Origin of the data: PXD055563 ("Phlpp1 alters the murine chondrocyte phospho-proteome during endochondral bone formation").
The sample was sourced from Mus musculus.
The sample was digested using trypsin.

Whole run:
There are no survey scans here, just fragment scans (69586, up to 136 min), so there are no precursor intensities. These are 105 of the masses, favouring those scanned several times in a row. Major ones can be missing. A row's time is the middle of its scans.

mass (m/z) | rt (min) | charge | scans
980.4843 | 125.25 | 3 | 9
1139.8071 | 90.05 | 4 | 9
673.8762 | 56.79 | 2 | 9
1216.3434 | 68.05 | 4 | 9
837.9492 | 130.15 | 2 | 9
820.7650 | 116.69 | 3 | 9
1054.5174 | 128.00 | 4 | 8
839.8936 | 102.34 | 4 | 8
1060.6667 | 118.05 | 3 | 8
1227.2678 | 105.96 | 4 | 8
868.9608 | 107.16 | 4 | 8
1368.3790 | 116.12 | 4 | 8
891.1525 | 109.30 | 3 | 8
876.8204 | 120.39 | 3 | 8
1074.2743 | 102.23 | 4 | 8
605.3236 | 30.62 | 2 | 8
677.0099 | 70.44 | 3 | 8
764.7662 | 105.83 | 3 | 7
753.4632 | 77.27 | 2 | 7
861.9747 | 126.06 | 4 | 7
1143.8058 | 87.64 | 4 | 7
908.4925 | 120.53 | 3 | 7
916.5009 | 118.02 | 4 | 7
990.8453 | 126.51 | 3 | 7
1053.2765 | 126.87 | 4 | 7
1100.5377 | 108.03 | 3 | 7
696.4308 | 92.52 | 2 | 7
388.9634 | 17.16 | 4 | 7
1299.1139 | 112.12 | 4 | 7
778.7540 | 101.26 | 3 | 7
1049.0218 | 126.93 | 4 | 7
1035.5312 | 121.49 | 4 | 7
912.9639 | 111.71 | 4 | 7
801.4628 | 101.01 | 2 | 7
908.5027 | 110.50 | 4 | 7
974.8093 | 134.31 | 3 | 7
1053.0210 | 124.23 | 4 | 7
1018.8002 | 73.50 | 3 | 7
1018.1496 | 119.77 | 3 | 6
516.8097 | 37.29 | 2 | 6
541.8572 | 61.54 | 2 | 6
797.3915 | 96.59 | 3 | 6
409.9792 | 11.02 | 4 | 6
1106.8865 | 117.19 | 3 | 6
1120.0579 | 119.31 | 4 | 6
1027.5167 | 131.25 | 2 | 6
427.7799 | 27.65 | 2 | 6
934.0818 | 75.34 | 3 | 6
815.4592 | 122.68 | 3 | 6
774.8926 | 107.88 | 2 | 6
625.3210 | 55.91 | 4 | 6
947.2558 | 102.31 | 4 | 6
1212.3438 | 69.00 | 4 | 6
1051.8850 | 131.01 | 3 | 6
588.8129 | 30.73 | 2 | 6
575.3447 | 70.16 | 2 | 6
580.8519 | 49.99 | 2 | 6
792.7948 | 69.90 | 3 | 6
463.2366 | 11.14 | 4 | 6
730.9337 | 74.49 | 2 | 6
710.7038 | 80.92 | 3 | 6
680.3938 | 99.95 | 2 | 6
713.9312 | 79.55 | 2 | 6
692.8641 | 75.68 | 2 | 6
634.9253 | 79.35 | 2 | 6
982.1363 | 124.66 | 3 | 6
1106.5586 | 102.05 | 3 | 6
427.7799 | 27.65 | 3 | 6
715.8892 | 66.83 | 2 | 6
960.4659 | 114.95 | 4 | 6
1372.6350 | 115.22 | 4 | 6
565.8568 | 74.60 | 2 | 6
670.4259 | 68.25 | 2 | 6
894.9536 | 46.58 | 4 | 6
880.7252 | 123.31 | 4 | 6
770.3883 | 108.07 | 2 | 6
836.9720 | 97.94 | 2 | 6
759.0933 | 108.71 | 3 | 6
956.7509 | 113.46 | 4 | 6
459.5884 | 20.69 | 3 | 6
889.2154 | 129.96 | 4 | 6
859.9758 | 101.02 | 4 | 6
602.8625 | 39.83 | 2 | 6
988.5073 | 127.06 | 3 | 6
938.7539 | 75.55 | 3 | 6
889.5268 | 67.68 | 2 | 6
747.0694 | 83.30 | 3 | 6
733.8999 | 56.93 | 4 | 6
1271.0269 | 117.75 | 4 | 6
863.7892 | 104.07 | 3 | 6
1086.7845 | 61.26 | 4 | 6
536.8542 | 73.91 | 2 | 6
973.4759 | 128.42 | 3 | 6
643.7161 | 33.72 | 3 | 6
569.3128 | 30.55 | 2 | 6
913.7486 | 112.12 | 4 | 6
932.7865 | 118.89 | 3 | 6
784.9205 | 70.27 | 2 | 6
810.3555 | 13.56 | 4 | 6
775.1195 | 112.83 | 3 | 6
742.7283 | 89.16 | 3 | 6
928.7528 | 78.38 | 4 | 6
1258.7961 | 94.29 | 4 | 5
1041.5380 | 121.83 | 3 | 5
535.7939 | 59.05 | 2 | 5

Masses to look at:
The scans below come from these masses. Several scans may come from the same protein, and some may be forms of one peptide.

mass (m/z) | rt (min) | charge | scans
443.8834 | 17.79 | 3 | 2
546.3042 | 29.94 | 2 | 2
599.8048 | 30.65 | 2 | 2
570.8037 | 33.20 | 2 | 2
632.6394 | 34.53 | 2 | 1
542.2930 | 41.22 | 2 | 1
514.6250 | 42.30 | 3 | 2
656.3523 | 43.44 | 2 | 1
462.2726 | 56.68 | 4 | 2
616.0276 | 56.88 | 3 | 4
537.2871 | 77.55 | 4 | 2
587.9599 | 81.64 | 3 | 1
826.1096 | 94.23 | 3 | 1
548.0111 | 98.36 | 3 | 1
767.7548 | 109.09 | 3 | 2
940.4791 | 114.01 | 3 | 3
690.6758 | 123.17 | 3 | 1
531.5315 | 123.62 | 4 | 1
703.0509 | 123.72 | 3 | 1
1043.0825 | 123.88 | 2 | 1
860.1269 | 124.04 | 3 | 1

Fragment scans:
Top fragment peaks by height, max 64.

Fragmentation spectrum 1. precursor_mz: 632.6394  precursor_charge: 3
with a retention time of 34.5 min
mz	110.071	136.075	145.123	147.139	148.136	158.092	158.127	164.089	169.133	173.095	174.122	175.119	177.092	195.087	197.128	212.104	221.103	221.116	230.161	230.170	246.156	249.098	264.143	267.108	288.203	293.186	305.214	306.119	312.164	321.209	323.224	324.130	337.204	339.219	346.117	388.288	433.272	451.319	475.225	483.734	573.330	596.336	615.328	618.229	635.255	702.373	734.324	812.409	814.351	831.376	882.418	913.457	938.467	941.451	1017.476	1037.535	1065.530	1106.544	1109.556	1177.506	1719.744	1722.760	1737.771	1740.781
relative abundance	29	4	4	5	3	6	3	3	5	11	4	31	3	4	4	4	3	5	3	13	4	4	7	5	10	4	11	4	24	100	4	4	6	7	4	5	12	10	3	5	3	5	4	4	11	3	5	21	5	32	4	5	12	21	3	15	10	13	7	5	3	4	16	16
Best match: (+304.21)-REEC(+57.02)SVPVC(+57.02)GQDR
Reliability: confident, 99%
Alternative assignments: none close
Source protein: Prothrombin (F2, P00735, Bos taurus), a common contaminant
Marked peaks: 158.092: y1-17, 175.119: y1, 305.214: cleaved tag, 346.117: C(+57.02)GQ internal, 475.225: y4, 483.734: b5^2, 573.330: b2-17, 618.229: y5-17, 635.255: y5, 702.373: b3-17, 734.324: y6, 814.351: y7-17, 831.376: y7, 1017.476: y9, 1037.535: a6, 1065.530: b6, 1177.506: y10

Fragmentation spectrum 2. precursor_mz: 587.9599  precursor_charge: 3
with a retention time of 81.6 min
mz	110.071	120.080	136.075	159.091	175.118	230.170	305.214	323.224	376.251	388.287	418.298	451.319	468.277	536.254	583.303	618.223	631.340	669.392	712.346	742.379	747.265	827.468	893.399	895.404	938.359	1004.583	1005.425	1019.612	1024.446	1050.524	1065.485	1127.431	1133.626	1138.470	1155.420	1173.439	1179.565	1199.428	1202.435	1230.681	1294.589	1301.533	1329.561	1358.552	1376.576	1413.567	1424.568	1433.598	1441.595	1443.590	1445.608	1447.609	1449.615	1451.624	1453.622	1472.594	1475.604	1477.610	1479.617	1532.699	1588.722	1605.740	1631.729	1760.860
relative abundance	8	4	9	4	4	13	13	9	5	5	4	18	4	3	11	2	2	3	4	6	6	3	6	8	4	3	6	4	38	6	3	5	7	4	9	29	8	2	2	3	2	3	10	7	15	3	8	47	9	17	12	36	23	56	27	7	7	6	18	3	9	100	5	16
Best match: (+304.21)-YDEMVESMK(+304.21) with a sodium ion in place of a proton (+21.982 Da); the site is not settled
Reliability: tentative, 40%
Alternative assignments: none close
Source protein: 14-3-3 protein epsilon (Ywhae, P62259), if the peptide is right
Marked peaks: 136.075: immonium Y, 305.214: cleaved tag, 451.319: y1, 468.277: b1, 583.303: b2, 669.392: y3, 712.346: b3, 1050.524: y6, 1179.565: y7, 1294.589: y8

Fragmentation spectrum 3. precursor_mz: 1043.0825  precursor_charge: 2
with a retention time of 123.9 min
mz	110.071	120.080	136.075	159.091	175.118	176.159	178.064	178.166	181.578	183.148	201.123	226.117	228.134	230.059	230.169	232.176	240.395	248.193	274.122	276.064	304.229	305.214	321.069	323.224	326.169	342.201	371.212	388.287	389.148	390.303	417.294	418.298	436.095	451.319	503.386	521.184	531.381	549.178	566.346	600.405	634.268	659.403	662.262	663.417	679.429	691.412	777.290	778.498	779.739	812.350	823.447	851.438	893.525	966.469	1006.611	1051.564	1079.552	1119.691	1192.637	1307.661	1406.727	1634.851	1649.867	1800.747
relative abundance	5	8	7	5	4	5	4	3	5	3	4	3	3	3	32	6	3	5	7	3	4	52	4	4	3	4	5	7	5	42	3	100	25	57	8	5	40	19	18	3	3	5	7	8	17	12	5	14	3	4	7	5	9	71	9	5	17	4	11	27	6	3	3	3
Best match: (+304.21)-LIC(+57.02)C(+57.02)DILDVLDK(+304.21)
Reliability: confident, 99%
Alternative assignments: none close
Source protein: 14-3-3 protein epsilon (Ywhae, P62259)
Marked peaks: 274.122: IC(+57.02) internal, 276.064: C(+57.02)D internal, 305.214: cleaved tag, 321.069: C(+57.02)C(+57.02) internal, 342.201: DIL internal, 389.148: C(+57.02)DI internal, 390.303: a1, 418.298: b1, 436.095: C(+57.02)C(+57.02)D internal, 451.319: y1, 503.386: a2, 531.381: b2, 549.178: IC(+57.02)C(+57.02)D internal, 566.346: y2, 663.417: a3, 679.429: y3, 691.412: b3, 778.498: y4, 823.447: a4, 851.438: b4, 893.525: y5, 966.469: b5, 1006.611: y6, 1051.564: a6, 1079.552: b6, 1119.691: y7, 1192.637: b7, 1307.661: b8, 1406.727: b9, 1634.851: b11, 1649.867: y11-18

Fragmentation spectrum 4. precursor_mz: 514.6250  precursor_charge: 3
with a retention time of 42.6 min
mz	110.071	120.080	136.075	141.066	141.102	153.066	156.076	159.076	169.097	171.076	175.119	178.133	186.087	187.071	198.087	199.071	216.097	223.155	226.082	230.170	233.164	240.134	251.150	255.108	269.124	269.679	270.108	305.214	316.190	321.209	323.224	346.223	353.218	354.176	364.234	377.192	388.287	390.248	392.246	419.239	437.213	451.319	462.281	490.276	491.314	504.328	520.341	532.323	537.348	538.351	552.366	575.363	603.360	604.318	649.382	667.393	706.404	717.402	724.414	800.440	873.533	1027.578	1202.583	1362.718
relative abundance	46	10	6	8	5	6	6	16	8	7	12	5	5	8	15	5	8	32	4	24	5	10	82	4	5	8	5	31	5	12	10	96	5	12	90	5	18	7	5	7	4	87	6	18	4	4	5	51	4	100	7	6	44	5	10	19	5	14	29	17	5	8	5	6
Best match: HLIPAANTGESK(+304.21)
Reliability: confident, 99%
Alternative assignments: none close
Source protein: 14-3-3 protein epsilon (Ywhae, P62259)
Marked peaks: 110.071: immonium H, 141.066: TG-18 internal, 141.102: PA-28 internal, 159.076: TG internal, 169.097: PA internal, 186.087: AN internal, 187.071: GE internal, 198.087: NT-18 internal, 216.097: NT internal, 223.155: a2, 240.134: PAA internal, 251.150: b2, 269.679: y2^2, 305.214: cleaved tag, 346.223: b3-18, 353.218: IPAA internal, 354.176: PAAN internal, 364.234: b3, 451.319: y1, 504.328: a5, 520.341: y2-18, 532.323: b5, 538.351: y2, 575.363: a6, 603.360: b6, 649.382: y3-18, 667.393: y3, 706.404: y4-18, 717.402: b7, 724.414: y4, 800.440: b8-18

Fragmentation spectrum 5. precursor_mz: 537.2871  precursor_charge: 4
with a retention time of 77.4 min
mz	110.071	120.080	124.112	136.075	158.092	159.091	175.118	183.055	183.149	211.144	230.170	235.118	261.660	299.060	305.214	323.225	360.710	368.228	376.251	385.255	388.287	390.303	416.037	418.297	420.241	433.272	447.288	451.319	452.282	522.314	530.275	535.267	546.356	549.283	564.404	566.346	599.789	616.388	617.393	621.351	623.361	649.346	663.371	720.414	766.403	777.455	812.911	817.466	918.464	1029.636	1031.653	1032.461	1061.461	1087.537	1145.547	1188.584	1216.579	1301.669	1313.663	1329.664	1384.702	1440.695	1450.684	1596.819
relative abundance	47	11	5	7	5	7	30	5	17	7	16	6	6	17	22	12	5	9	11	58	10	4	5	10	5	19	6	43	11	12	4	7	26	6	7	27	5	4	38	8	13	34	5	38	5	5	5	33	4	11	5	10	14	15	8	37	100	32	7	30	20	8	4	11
Best match: (+304.21)-AASDIAMTELPPTHPIR with a sodium ion in place of a proton (+21.982 Da); the site is not settled
Reliability: fairly confident, 90%
Alternative assignments: none close
Source protein: 14-3-3 protein epsilon (Ywhae, P62259)
Marked peaks: 110.071: immonium H, 158.092: y1-17, 175.118: y1, 183.149: LP-28 internal, 211.144: LP internal, 235.118: HP internal, 261.660: y4^2, 305.214: cleaved tag, 360.710: y6^2, 368.228: y3-17, 376.251: b1, 385.255: y3, 447.288: b2, 522.314: y4, 530.275: PPTHP internal, 621.351: a4, 623.361: y5, 649.346: b4, 720.414: y6, 817.466: y7, 1188.584: a9, 1216.579: b9, 1301.669: a10, 1313.663: y11, 1329.664: b10, 1384.702: y12

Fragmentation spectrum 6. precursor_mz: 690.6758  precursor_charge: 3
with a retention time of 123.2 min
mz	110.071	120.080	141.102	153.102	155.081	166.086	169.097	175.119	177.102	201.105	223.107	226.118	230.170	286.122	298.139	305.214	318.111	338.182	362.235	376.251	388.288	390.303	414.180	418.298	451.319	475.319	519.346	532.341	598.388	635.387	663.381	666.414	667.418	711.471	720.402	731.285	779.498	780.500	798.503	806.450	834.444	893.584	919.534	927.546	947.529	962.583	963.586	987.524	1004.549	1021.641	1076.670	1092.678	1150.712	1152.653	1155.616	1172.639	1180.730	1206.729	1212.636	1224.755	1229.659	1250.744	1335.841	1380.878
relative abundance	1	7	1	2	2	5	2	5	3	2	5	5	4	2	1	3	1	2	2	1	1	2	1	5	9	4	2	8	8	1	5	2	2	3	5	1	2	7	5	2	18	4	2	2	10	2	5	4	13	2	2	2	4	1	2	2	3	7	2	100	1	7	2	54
Best match: (+304.21)-GIGMGNLGPAGMGMEGIGF
Reliability: confident, 99%
Alternative assignments: none close
Source protein: Heterogeneous nuclear ribonucleoprotein M (Hnrnpm, Q9D0E1)
Marked peaks: 120.080: immonium F, 166.086: y1, 223.107: y2, 226.118: GPA internal, 305.214: cleaved tag, 318.111: GME internal, 362.235: b1, 414.180: PAGMG internal, 475.319: b2, 532.341: b3, 635.387: a4, 663.381: b4, 720.402: b5, 806.450: a6, 834.444: b6, 919.534: a7, 947.529: b7, 987.524: b8-17, 1004.549: b8, 1155.616: b10-17, 1172.639: b10, 1212.636: b11-17, 1229.659: b11

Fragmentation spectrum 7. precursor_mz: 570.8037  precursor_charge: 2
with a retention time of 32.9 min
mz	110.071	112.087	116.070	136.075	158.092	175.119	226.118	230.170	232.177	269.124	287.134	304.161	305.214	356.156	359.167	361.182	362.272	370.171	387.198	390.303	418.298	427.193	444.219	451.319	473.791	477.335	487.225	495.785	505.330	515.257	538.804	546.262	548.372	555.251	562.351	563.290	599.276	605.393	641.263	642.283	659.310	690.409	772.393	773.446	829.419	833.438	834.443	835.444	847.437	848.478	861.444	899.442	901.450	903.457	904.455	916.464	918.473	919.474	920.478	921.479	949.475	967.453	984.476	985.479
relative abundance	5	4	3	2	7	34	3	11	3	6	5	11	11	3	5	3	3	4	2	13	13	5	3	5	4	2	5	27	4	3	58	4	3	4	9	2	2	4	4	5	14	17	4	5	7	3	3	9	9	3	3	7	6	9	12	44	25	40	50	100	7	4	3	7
Best match: (+304.21)-ISGAGM(+15.99)ER
Reliability: confident, 99%
Alternative assignments: none close
Source protein: Heterogeneous nuclear ribonucleoprotein M (Hnrnpm, Q9D0E1)
Marked peaks: 112.087: immonium R-17, 158.092: y1-17, 175.119: y1, 287.134: y2-17, 304.161: y2, 305.214: cleaved tag, 387.198: y3-64, 390.303: a1, 418.298: b1, 444.219: y4-64, 477.335: a2, 505.330: b2, 515.257: y5-64, 538.804: parent-64^2, 562.351: b3, 659.310: y7-64, 690.409: b5, 773.446: b6-64

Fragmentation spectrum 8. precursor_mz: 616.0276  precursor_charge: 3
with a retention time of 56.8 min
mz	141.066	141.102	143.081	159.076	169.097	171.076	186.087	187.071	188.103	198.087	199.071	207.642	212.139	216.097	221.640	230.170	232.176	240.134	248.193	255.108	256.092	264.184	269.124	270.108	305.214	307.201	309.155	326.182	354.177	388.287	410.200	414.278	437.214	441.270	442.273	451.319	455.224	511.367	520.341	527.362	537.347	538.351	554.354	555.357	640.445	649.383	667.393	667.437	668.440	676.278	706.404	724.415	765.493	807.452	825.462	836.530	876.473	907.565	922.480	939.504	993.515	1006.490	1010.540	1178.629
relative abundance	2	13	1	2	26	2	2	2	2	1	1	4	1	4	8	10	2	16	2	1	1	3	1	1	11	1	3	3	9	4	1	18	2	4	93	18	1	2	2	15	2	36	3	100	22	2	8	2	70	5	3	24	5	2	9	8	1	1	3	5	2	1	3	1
Relative to scan 4, the neutral mass is about 304.21 Da heavier. Shared peaks include scan 4's y1, y2, y3 and y4. Moved by the same mass: that scan's b2 to 555.357, b3 to 668.440, b5 to 836.530, b6 to 907.565.
Best match: (+304.21)-HLIPAANTGESK(+304.21)
Reliability: confident, 99%
Alternative assignments: none close
Source protein: 14-3-3 protein epsilon (Ywhae, P62259)
Marked peaks: 141.066: TG-18 internal, 141.102: PA-28 internal, 143.081: AA internal, 159.076: TG internal, 169.097: PA internal, 186.087: AN internal, 187.071: GE internal, 188.103: NT-28 internal, 198.087: NT-18 internal, 216.097: NT internal, 221.640: b1^2, 240.134: PAA internal, 305.214: cleaved tag, 354.177: PAAN internal, 414.278: a1, 442.273: b1, 451.319: y1, 455.224: PAANT internal, 520.341: y2-18, 527.362: a2, 537.347: b2-18, 538.351: y2, 555.357: b2, 640.445: a3, 649.383: y3-18, 667.393: y3, 668.440: b3, 706.404: y4-18, 724.415: y4, 765.493: b4, 807.452: y5-18, 825.462: y5, 836.530: b5, 907.565: b6, 922.480: y6-17, 939.504: y6, 993.515: y7-17, 1010.540: y7, 1178.629: y9

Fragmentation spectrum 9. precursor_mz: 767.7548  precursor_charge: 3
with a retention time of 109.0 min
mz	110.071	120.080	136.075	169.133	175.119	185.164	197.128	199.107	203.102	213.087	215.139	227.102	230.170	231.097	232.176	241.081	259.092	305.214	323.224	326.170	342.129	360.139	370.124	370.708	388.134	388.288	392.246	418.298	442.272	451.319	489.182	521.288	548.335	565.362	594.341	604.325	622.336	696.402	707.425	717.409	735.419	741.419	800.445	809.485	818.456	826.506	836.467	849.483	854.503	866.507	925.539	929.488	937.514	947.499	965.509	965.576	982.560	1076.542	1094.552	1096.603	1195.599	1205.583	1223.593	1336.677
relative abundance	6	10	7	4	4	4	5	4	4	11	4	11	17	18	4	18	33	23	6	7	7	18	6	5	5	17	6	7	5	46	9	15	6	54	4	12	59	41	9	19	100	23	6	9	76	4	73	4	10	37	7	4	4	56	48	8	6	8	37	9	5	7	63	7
Best match: (+304.21)-SETITEEELVGLMNK(+304.21)
Reliability: confident, 99%
Alternative assignments: none close
Source protein: Carbonyl reductase [NADPH] 1 (Cbr1, P48758)
Marked peaks: 197.128: TI-18 internal, 203.102: ET-28 internal, 213.087: ET-18 internal, 215.139: TI internal, 231.097: ET internal, 241.081: EE-18 internal, 259.092: EE internal, 305.214: cleaved tag, 342.129: TEE-18 internal, 360.139: TEE internal, 370.124: EEE-18 internal, 388.134: EEE internal, 392.246: b1, 451.319: y1, 489.182: TEEE internal, 521.288: b2, 548.335: y2-17, 565.362: y2, 594.341: a3, 604.325: b3-18, 622.336: b3, 696.402: y3, 707.425: a4, 717.409: b4-18, 735.419: b4, 809.485: y4, 818.456: b5-18, 836.467: b5, 849.483: y5-17, 866.507: y5, 937.514: a6, 947.499: b6-18, 965.509: b6, 965.576: y6, 1076.542: b7-18, 1094.552: b7, 1195.599: a8, 1205.583: b8-18, 1223.593: b8, 1336.677: b9

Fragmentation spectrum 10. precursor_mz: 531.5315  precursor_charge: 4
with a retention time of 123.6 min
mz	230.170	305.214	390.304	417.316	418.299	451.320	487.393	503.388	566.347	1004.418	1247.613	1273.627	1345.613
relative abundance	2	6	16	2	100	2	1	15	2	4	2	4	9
Best match: (+304.21)-LIC(+57.02)C(+57.02)DILDVLDK(+304.21) with a calcium ion in place of two protons (+37.947 Da) (unlocalised)
Reliability: tentative, 40%
Alternative assignments: none close
Source protein: 14-3-3 protein epsilon (Ywhae, P62259), if the peptide is right
Marked peaks: 305.214: cleaved tag, 390.304: a1, 418.299: b1, 451.320: y1, 503.388: a2, 566.347: y2, 1345.613: b8

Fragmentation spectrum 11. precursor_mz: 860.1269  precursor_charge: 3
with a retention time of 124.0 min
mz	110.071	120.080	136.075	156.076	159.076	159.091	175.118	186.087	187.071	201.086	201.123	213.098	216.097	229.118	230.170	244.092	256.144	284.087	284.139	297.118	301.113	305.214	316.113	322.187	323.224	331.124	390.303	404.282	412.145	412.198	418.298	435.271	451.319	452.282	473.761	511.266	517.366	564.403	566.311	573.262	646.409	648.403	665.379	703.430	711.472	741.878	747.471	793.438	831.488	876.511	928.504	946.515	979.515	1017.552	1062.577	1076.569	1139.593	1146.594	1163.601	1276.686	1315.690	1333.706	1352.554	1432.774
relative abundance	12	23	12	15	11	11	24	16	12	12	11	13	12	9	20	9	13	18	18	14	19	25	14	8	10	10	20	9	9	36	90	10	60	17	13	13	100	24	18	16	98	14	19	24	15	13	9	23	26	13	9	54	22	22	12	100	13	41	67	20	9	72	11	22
Best match: (+304.21)-IVEGQDAEVGLSPWQVMLFR
Reliability: confident, 99%
Alternative assignments: none close
Source protein: Prothrombin (F2, P00735, Bos taurus), a common contaminant
Marked peaks: 120.080: immonium F, 159.076: EG-28 internal, 159.091: immonium W, 175.118: y1, 186.087: GQ internal, 187.071: EG internal, 201.086: AE internal, 201.123: LS internal, 216.097: QD-28 internal, 229.118: VE internal, 244.092: QD internal, 256.144: PW-28 internal, 284.139: PW internal, 301.113: GQD internal, 305.214: cleaved tag, 316.113: DAE internal, 322.187: y2, 390.303: a1, 412.198: PWQ internal, 418.298: b1, 435.271: y3, 511.266: PWQV internal, 517.366: b2, 566.311: y4, 646.409: b3, 665.379: y5, 703.430: b4, 793.438: y6, 831.488: b5, 928.504: b6-18, 946.515: b6, 979.515: y7, 1017.552: b7, 1076.569: y8, 1146.594: b8, 1163.601: y9, 1276.686: y10, 1315.690: y11-18, 1333.706: y11, 1432.774: y12

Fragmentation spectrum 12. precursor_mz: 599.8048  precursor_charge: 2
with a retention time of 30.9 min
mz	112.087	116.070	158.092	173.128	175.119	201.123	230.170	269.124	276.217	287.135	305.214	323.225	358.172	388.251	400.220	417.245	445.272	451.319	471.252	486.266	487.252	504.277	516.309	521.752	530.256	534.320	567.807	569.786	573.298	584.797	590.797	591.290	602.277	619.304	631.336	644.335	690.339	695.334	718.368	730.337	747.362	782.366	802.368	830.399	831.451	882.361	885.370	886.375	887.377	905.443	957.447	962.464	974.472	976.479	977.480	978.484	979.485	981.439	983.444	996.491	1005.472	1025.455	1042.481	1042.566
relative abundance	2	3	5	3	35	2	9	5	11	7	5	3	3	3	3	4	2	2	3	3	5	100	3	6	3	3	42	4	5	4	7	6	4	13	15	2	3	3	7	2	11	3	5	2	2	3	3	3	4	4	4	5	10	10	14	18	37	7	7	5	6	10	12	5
Best match: (+304.21)-M(+15.99)GAN(+0.98)SLER
Reliability: confident, 99%
Alternative assignments: none close
Source protein: Heterogeneous nuclear ribonucleoprotein M (Hnrnpm, Q9D0E1)
Marked peaks: 112.087: immonium R-17, 158.092: y1-17, 175.119: y1, 287.135: y2-17, 305.214: cleaved tag, 400.220: y3-17, 417.245: y3, 445.272: b2-64, 486.266: y4-18, 487.252: y4-17, 504.277: y4, 516.309: b3-64, 567.807: parent-64^2, 590.797: parent-18^2, 591.290: parent-17^2, 602.277: y5-17, 619.304: y5, 631.336: b4-64, 690.339: y6, 695.334: b4, 718.368: b5-64, 730.337: y7-17, 747.362: y7, 782.366: b5, 831.451: b6-64

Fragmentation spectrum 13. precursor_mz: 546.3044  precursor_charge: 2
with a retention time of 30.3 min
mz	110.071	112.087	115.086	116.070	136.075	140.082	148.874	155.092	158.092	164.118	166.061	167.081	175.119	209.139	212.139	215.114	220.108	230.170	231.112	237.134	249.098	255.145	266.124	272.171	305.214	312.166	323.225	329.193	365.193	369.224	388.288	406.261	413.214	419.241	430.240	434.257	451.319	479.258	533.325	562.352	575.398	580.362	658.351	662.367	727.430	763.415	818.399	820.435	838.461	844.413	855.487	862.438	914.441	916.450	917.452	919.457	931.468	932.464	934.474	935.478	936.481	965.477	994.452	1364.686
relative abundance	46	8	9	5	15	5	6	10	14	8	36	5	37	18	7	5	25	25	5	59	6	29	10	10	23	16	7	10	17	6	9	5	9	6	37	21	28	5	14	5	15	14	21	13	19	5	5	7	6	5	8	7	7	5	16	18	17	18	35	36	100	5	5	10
Best match: (+304.21)-EVETGPR
Reliability: confident, 99%
Alternative assignments: none close
Source protein: Zinc finger MYM-type protein 4 (Zmym4, A2A791)
Marked peaks: 112.087: immonium R-17, 158.092: y1-17, 175.119: y1, 255.145: y2-17, 272.171: y2, 305.214: cleaved tag, 312.166: y3-17, 329.193: y3, 406.261: a1, 413.214: y4-17, 430.240: y4, 434.257: b1, 533.325: b2, 658.351: y6, 662.367: b3, 763.415: b4, 820.435: b5

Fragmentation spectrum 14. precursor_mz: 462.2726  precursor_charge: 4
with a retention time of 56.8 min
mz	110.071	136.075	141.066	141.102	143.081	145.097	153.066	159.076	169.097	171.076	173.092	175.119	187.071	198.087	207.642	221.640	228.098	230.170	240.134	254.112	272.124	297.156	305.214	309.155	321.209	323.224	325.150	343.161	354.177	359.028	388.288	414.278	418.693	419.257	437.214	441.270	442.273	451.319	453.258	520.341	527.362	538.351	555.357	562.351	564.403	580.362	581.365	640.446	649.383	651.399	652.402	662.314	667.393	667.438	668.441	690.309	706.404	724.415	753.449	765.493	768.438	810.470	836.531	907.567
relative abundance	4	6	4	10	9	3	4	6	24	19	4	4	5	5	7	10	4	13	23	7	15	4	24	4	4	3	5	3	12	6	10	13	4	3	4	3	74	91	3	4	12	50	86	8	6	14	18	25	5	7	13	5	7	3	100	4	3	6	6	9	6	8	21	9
Same neutral mass as scan 8, in a different charge state and at about the same time. Shared peaks include scan 8's b3, b4, b5, b6, y1, y2, y3 and y4.
Best match: (+304.21)-HLIPAANTGESK(+304.21)
Reliability: confident, 99%
Alternative assignments: none close
Source protein: 14-3-3 protein epsilon (Ywhae, P62259)
Marked peaks: 110.071: immonium H, 141.066: TG-18 internal, 141.102: PA-28 internal, 143.081: AA internal, 159.076: TG internal, 169.097: PA internal, 187.071: GE internal, 221.640: b1^2, 240.134: PAA internal, 305.214: cleaved tag, 354.177: PAAN internal, 414.278: a1, 442.273: b1, 451.319: y1, 520.341: y2-18, 527.362: a2, 538.351: y2, 555.357: b2, 640.446: a3, 649.383: y3-18, 667.393: y3, 668.441: b3, 706.404: y4-18, 724.415: y4, 765.493: b4, 836.531: b5, 907.567: b6

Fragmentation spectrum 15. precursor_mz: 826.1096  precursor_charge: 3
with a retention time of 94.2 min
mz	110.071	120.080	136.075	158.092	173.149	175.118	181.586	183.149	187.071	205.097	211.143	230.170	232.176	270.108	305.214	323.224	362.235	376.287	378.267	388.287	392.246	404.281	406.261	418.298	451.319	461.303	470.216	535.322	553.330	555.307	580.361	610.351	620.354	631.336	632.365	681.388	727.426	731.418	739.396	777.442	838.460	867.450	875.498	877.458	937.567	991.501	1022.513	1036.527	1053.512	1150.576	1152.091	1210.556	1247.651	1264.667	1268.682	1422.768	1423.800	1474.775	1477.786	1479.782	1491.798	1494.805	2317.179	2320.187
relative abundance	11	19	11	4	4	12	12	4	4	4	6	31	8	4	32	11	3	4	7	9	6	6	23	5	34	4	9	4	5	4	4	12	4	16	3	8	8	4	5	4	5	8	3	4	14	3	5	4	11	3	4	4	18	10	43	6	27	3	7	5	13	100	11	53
Best match: (+304.21)-TFGAGEADC(+57.02)GLRPLFEK(+304.21)
Reliability: confident, 99%
Alternative assignments: none close
Source protein: Prothrombin (F2, P00735, Bos taurus), a common contaminant
Marked peaks: 120.080: immonium F, 305.214: cleaved tag, 378.267: a1, 406.261: b1, 451.319: y1, 535.322: b2-18, 553.330: b2, 580.361: y2, 610.351: b3, 681.388: b4, 727.426: y3, 867.450: b6, 937.567: y5, 1053.512: b8, 1423.800: y9

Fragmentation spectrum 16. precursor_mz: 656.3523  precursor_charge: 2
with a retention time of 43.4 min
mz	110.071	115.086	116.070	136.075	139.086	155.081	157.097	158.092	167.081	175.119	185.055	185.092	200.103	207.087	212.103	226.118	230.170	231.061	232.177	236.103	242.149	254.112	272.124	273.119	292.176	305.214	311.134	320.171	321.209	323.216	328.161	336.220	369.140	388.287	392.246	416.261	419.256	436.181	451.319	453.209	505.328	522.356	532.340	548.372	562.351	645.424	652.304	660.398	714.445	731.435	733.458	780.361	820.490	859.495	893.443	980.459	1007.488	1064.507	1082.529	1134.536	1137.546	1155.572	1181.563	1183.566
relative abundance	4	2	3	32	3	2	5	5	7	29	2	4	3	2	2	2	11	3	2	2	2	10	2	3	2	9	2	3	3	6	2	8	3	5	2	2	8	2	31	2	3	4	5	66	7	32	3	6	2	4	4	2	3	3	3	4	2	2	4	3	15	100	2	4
Best match: (+304.21)-NLQAQYDR
Reliability: confident, 99%
Alternative assignments: none close
Source protein: Vacuolar protein sorting-associated protein 33B (Vps33b, P59016)
Marked peaks: 136.075: immonium Y, 158.092: y1-17, 175.119: y1, 273.119: y2-17, 305.214: cleaved tag, 328.161: QAQ internal, 419.256: b1, 436.181: y3-17, 453.209: y3, 532.340: b2, 652.304: y5, 660.398: b3, 731.435: b4, 780.361: y6, 859.495: b5, 893.443: y7

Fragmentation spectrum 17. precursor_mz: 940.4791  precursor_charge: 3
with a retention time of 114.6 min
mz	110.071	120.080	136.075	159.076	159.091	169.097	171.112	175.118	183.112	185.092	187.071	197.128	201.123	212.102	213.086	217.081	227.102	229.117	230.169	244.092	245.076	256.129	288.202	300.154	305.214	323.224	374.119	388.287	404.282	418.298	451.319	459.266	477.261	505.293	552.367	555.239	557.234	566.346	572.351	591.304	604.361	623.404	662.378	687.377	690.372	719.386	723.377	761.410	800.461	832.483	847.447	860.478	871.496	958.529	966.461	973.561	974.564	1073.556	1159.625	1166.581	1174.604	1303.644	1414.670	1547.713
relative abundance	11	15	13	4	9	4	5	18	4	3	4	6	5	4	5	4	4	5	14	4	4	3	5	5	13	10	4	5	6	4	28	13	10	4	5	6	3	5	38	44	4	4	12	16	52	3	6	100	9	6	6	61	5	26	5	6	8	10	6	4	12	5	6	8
Best match: (+304.21)-GDNVAVIGEIDEETDSALDLGNIR
Reliability: confident, 99%
Alternative assignments: none close
Source protein: U6 snRNA-associated Sm-like protein LSm8 (Lsm8, Q6ZWM4)
Marked peaks: 159.076: SA internal, 171.112: VA internal, 175.118: y1, 187.071: GE internal, 201.123: ID-28 internal, 217.081: TD internal, 229.117: ID internal, 245.076: DE internal, 288.202: y2, 300.154: IGE internal, 305.214: cleaved tag, 374.119: DEE internal, 459.266: y4, 477.261: b2, 572.351: y5, 591.304: b3, 662.378: a4, 687.377: y6, 690.372: b4, 761.410: b5, 800.461: y7, 832.483: a6, 860.478: b6, 871.496: y8, 958.529: y9, 973.561: b7, 1073.556: y10, 1159.625: b9, 1174.604: y11, 1303.644: y12, 1414.670: y13-18, 1547.713: y14

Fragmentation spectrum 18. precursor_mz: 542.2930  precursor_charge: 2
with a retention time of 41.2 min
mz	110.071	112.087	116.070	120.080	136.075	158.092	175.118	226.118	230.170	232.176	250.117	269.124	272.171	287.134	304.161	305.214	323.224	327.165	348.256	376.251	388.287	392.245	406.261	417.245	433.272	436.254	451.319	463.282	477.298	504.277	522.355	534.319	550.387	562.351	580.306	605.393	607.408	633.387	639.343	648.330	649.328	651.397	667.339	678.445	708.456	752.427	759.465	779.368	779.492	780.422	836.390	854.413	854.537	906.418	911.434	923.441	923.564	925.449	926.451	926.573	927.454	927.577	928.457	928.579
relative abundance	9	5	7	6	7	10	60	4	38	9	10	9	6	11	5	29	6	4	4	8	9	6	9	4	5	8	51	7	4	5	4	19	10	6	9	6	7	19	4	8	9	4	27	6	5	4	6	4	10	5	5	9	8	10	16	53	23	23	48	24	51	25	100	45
Best match: (+304.21)-MGSSIER
Reliability: fairly confident, 95%
Alternative assignments: none close
Source protein: Heterogeneous nuclear ribonucleoprotein M (Hnrnpm, Q9D0E1)
Marked peaks: 112.087: immonium R-17, 158.092: y1-17, 175.118: y1, 287.134: y2-17, 304.161: y2, 305.214: cleaved tag, 417.245: y3, 436.254: b1, 504.277: y4, 580.306: b3, 639.343: a4, 648.330: y6, 649.328: b4-18, 667.339: b4, 752.427: a5, 780.422: b5

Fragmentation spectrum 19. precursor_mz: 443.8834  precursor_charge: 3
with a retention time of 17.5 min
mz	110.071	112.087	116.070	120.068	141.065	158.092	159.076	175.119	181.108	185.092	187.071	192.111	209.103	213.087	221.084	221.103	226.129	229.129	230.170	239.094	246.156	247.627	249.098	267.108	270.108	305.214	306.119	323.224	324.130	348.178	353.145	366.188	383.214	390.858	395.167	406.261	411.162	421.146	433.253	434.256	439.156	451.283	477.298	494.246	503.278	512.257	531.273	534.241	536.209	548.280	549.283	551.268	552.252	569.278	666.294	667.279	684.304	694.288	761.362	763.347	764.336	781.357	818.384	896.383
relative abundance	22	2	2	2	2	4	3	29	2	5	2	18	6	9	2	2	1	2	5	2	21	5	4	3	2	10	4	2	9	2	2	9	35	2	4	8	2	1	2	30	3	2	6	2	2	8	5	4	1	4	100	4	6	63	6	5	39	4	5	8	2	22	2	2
Best match: (+304.21)-EDPDGEHAR
Reliability: confident, 99%
Alternative assignments: none close
Source protein: Heterogeneous nuclear ribonucleoprotein M (Hnrnpm, Q9D0E1)
Marked peaks: 110.071: immonium H, 112.087: immonium R-17, 158.092: y1-17, 159.076: GE-28 internal, 175.119: y1, 181.108: HA-28 internal, 185.092: DP-28 internal, 187.071: GE internal, 192.111: y3^2, 209.103: HA internal, 213.087: DP internal, 229.129: y2-17, 246.156: y2, 247.627: y4-18^2, 249.098: EH-18 internal, 267.108: EH internal, 270.108: PDG internal, 305.214: cleaved tag, 306.119: GEH-18 internal, 324.130: GEH internal, 366.188: y3-17, 383.214: y3, 395.167: GEHA internal, 406.261: a1, 434.256: b1, 439.156: DGEH internal, 494.246: y4-18, 512.257: y4, 531.273: b2-18, 536.209: PDGEH internal, 549.283: b2, 551.268: y5-18, 552.252: y5-17, 569.278: y5, 666.294: y6-18, 667.279: y6-17, 684.304: y6, 761.362: b4, 763.347: y7-18, 764.336: y7-17, 781.357: y7, 818.384: b5, 896.383: y8

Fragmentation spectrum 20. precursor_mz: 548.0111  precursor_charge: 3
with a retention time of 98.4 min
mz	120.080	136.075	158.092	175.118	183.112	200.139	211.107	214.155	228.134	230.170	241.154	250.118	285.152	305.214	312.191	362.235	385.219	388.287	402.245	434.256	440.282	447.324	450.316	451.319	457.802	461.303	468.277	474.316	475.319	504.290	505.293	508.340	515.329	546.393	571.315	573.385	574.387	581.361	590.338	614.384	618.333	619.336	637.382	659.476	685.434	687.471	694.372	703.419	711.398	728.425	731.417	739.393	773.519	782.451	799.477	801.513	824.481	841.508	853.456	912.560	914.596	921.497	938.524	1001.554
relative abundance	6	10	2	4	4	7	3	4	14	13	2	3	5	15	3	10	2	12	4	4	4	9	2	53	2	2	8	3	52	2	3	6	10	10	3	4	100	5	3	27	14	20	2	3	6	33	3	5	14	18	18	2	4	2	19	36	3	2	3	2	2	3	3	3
Best match: (+304.21)-GLVINLNYK(+304.21)
Reliability: confident, 99%
Alternative assignments: none close
Source protein: Translocon-associated protein subunit alpha (Ssr1, Q9CY50)
Marked peaks: 136.075: immonium Y, 200.139: IN-28 internal, 228.134: IN internal, 305.214: cleaved tag, 362.235: b1, 447.324: a2, 451.319: y1, 475.319: b2, 546.393: a3, 574.387: b3, 614.384: y2, 659.476: a4, 687.471: b4, 711.398: y3-17, 728.425: y3, 773.519: a5, 801.513: b5, 824.481: y4-17, 841.508: y4, 914.596: b6, 938.524: y5-17

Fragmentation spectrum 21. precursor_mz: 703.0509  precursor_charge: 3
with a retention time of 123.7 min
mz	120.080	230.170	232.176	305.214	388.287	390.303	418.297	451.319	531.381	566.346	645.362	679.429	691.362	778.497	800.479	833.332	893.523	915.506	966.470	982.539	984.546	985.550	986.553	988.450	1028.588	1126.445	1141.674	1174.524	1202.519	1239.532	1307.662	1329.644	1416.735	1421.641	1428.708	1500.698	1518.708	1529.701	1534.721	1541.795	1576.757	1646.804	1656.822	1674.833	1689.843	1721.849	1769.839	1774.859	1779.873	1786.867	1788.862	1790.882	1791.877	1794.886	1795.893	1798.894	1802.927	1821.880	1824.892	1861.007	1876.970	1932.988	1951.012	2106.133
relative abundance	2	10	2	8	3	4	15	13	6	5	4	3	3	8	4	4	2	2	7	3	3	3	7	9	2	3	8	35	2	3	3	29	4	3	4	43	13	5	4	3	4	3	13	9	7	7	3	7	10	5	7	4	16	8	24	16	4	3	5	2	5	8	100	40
Relative to scan 3, the neutral mass is about 21.98 Da heavier. Recurring here: that scan's b1, b2, b5, y1, y2, y3 and y4. Shifted by that mass: scan 3's b8 to 1329.644, b9 to 1428.708, b11 to 1656.822, y5 to 915.506, y6 to 1028.588.
Best match: (+304.21)-LIC(+57.02)C(+57.02)DILDVLDK(+304.21), carrying a sodium ion in place of a proton (+21.982 Da) at an undetermined site
Reliability: fairly confident, 90%
Alternative assignments: none close
Source protein: 14-3-3 protein epsilon (Ywhae, P62259)
Marked peaks: 305.214: cleaved tag, 390.303: a1, 418.297: b1, 451.319: y1, 531.381: b2, 566.346: y2, 679.429: y3, 778.497: y4, 915.506: y5, 966.470: b5, 1028.588: y6, 1141.674: y7, 1329.644: b8, 1416.735: y9, 1428.708: b9, 1541.795: b10, 1576.757: y10, 1656.822: b11, 1689.843: y11

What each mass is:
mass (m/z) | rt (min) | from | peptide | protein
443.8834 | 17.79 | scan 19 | (+304.21)-EDPDGEHAR | Hnrnpm
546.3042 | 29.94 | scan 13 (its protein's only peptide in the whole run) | (+304.21)-EVETGPR | Zmym4 (rests on one peptide)
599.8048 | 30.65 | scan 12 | (+304.21)-M(+15.99)GAN(+0.98)SLER | Hnrnpm
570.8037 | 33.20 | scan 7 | (+304.21)-ISGAGM(+15.99)ER | Hnrnpm
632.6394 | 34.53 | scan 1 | (+304.21)-REEC(+57.02)SVPVC(+57.02)GQDR | F2 of Bos taurus, a contaminant
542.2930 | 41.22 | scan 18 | (+304.21)-MGSSIER | Hnrnpm
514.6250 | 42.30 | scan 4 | HLIPAANTGESK(+304.21) | Ywhae
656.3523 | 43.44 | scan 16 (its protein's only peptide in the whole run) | (+304.21)-NLQAQYDR | Vps33b (rests on one peptide)
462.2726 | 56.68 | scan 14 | (+304.21)-HLIPAANTGESK(+304.21) | Ywhae
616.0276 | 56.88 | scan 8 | (+304.21)-HLIPAANTGESK(+304.21) | Ywhae
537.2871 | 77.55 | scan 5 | (+304.21)-AASDIAMTELPPTHPIR and a sodium ion in place of a proton (+21.982 Da), position not fixed by the fragments | Ywhae
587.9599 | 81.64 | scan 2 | (+304.21)-YDEMVESMK(+304.21) + a sodium ion in place of a proton (+21.982 Da) (site open) (only a guess) | Ywhae, if the peptide is right
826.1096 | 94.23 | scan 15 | (+304.21)-TFGAGEADC(+57.02)GLRPLFEK(+304.21) | F2 of Bos taurus, a contaminant
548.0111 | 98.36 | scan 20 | (+304.21)-GLVINLNYK(+304.21) | Ssr1
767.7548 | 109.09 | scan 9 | (+304.21)-SETITEEELVGLMNK(+304.21) | Cbr1
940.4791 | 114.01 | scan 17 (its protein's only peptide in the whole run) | (+304.21)-GDNVAVIGEIDEETDSALDLGNIR | Lsm8 (rests on one peptide)
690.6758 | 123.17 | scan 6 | (+304.21)-GIGMGNLGPAGMGMEGIGF | Hnrnpm
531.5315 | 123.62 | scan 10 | (+304.21)-LIC(+57.02)C(+57.02)DILDVLDK(+304.21) plus a calcium ion in place of two protons (+37.947 Da), site not determined (only a guess) | Ywhae, if the peptide is right
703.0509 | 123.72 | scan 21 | (+304.21)-LIC(+57.02)C(+57.02)DILDVLDK(+304.21) and a sodium ion in place of a proton (+21.982 Da), position not fixed by the fragments | Ywhae
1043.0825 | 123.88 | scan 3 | (+304.21)-LIC(+57.02)C(+57.02)DILDVLDK(+304.21) | Ywhae
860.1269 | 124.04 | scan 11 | (+304.21)-IVEGQDAEVGLSPWQVMLFR | F2 of Bos taurus, a contaminant

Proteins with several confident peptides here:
- Scans 1, 11 and 15: 3 peptides of Prothrombin (F2, P00735, Bos taurus), a common contaminant. These scans cover residues 179-191, 331-347 and 367-386 of its 625 residues.
- Scans 3, 4, 5, 8, 14 and 21: 3 peptides of 14-3-3 protein epsilon (Ywhae, P62259). These scans cover residues 95-118 and 154-170 of its 255 residues. Scans 2 and 10 may belong here too.
- Scans 6, 7, 12, 18 and 19: 5 peptides of Heterogeneous nuclear ribonucleoprotein M (Hnrnpm, Q9D0E1). These scans cover residues 145-153, 322-340, 410-417, 449-455 and 570-577 of its 729 residues.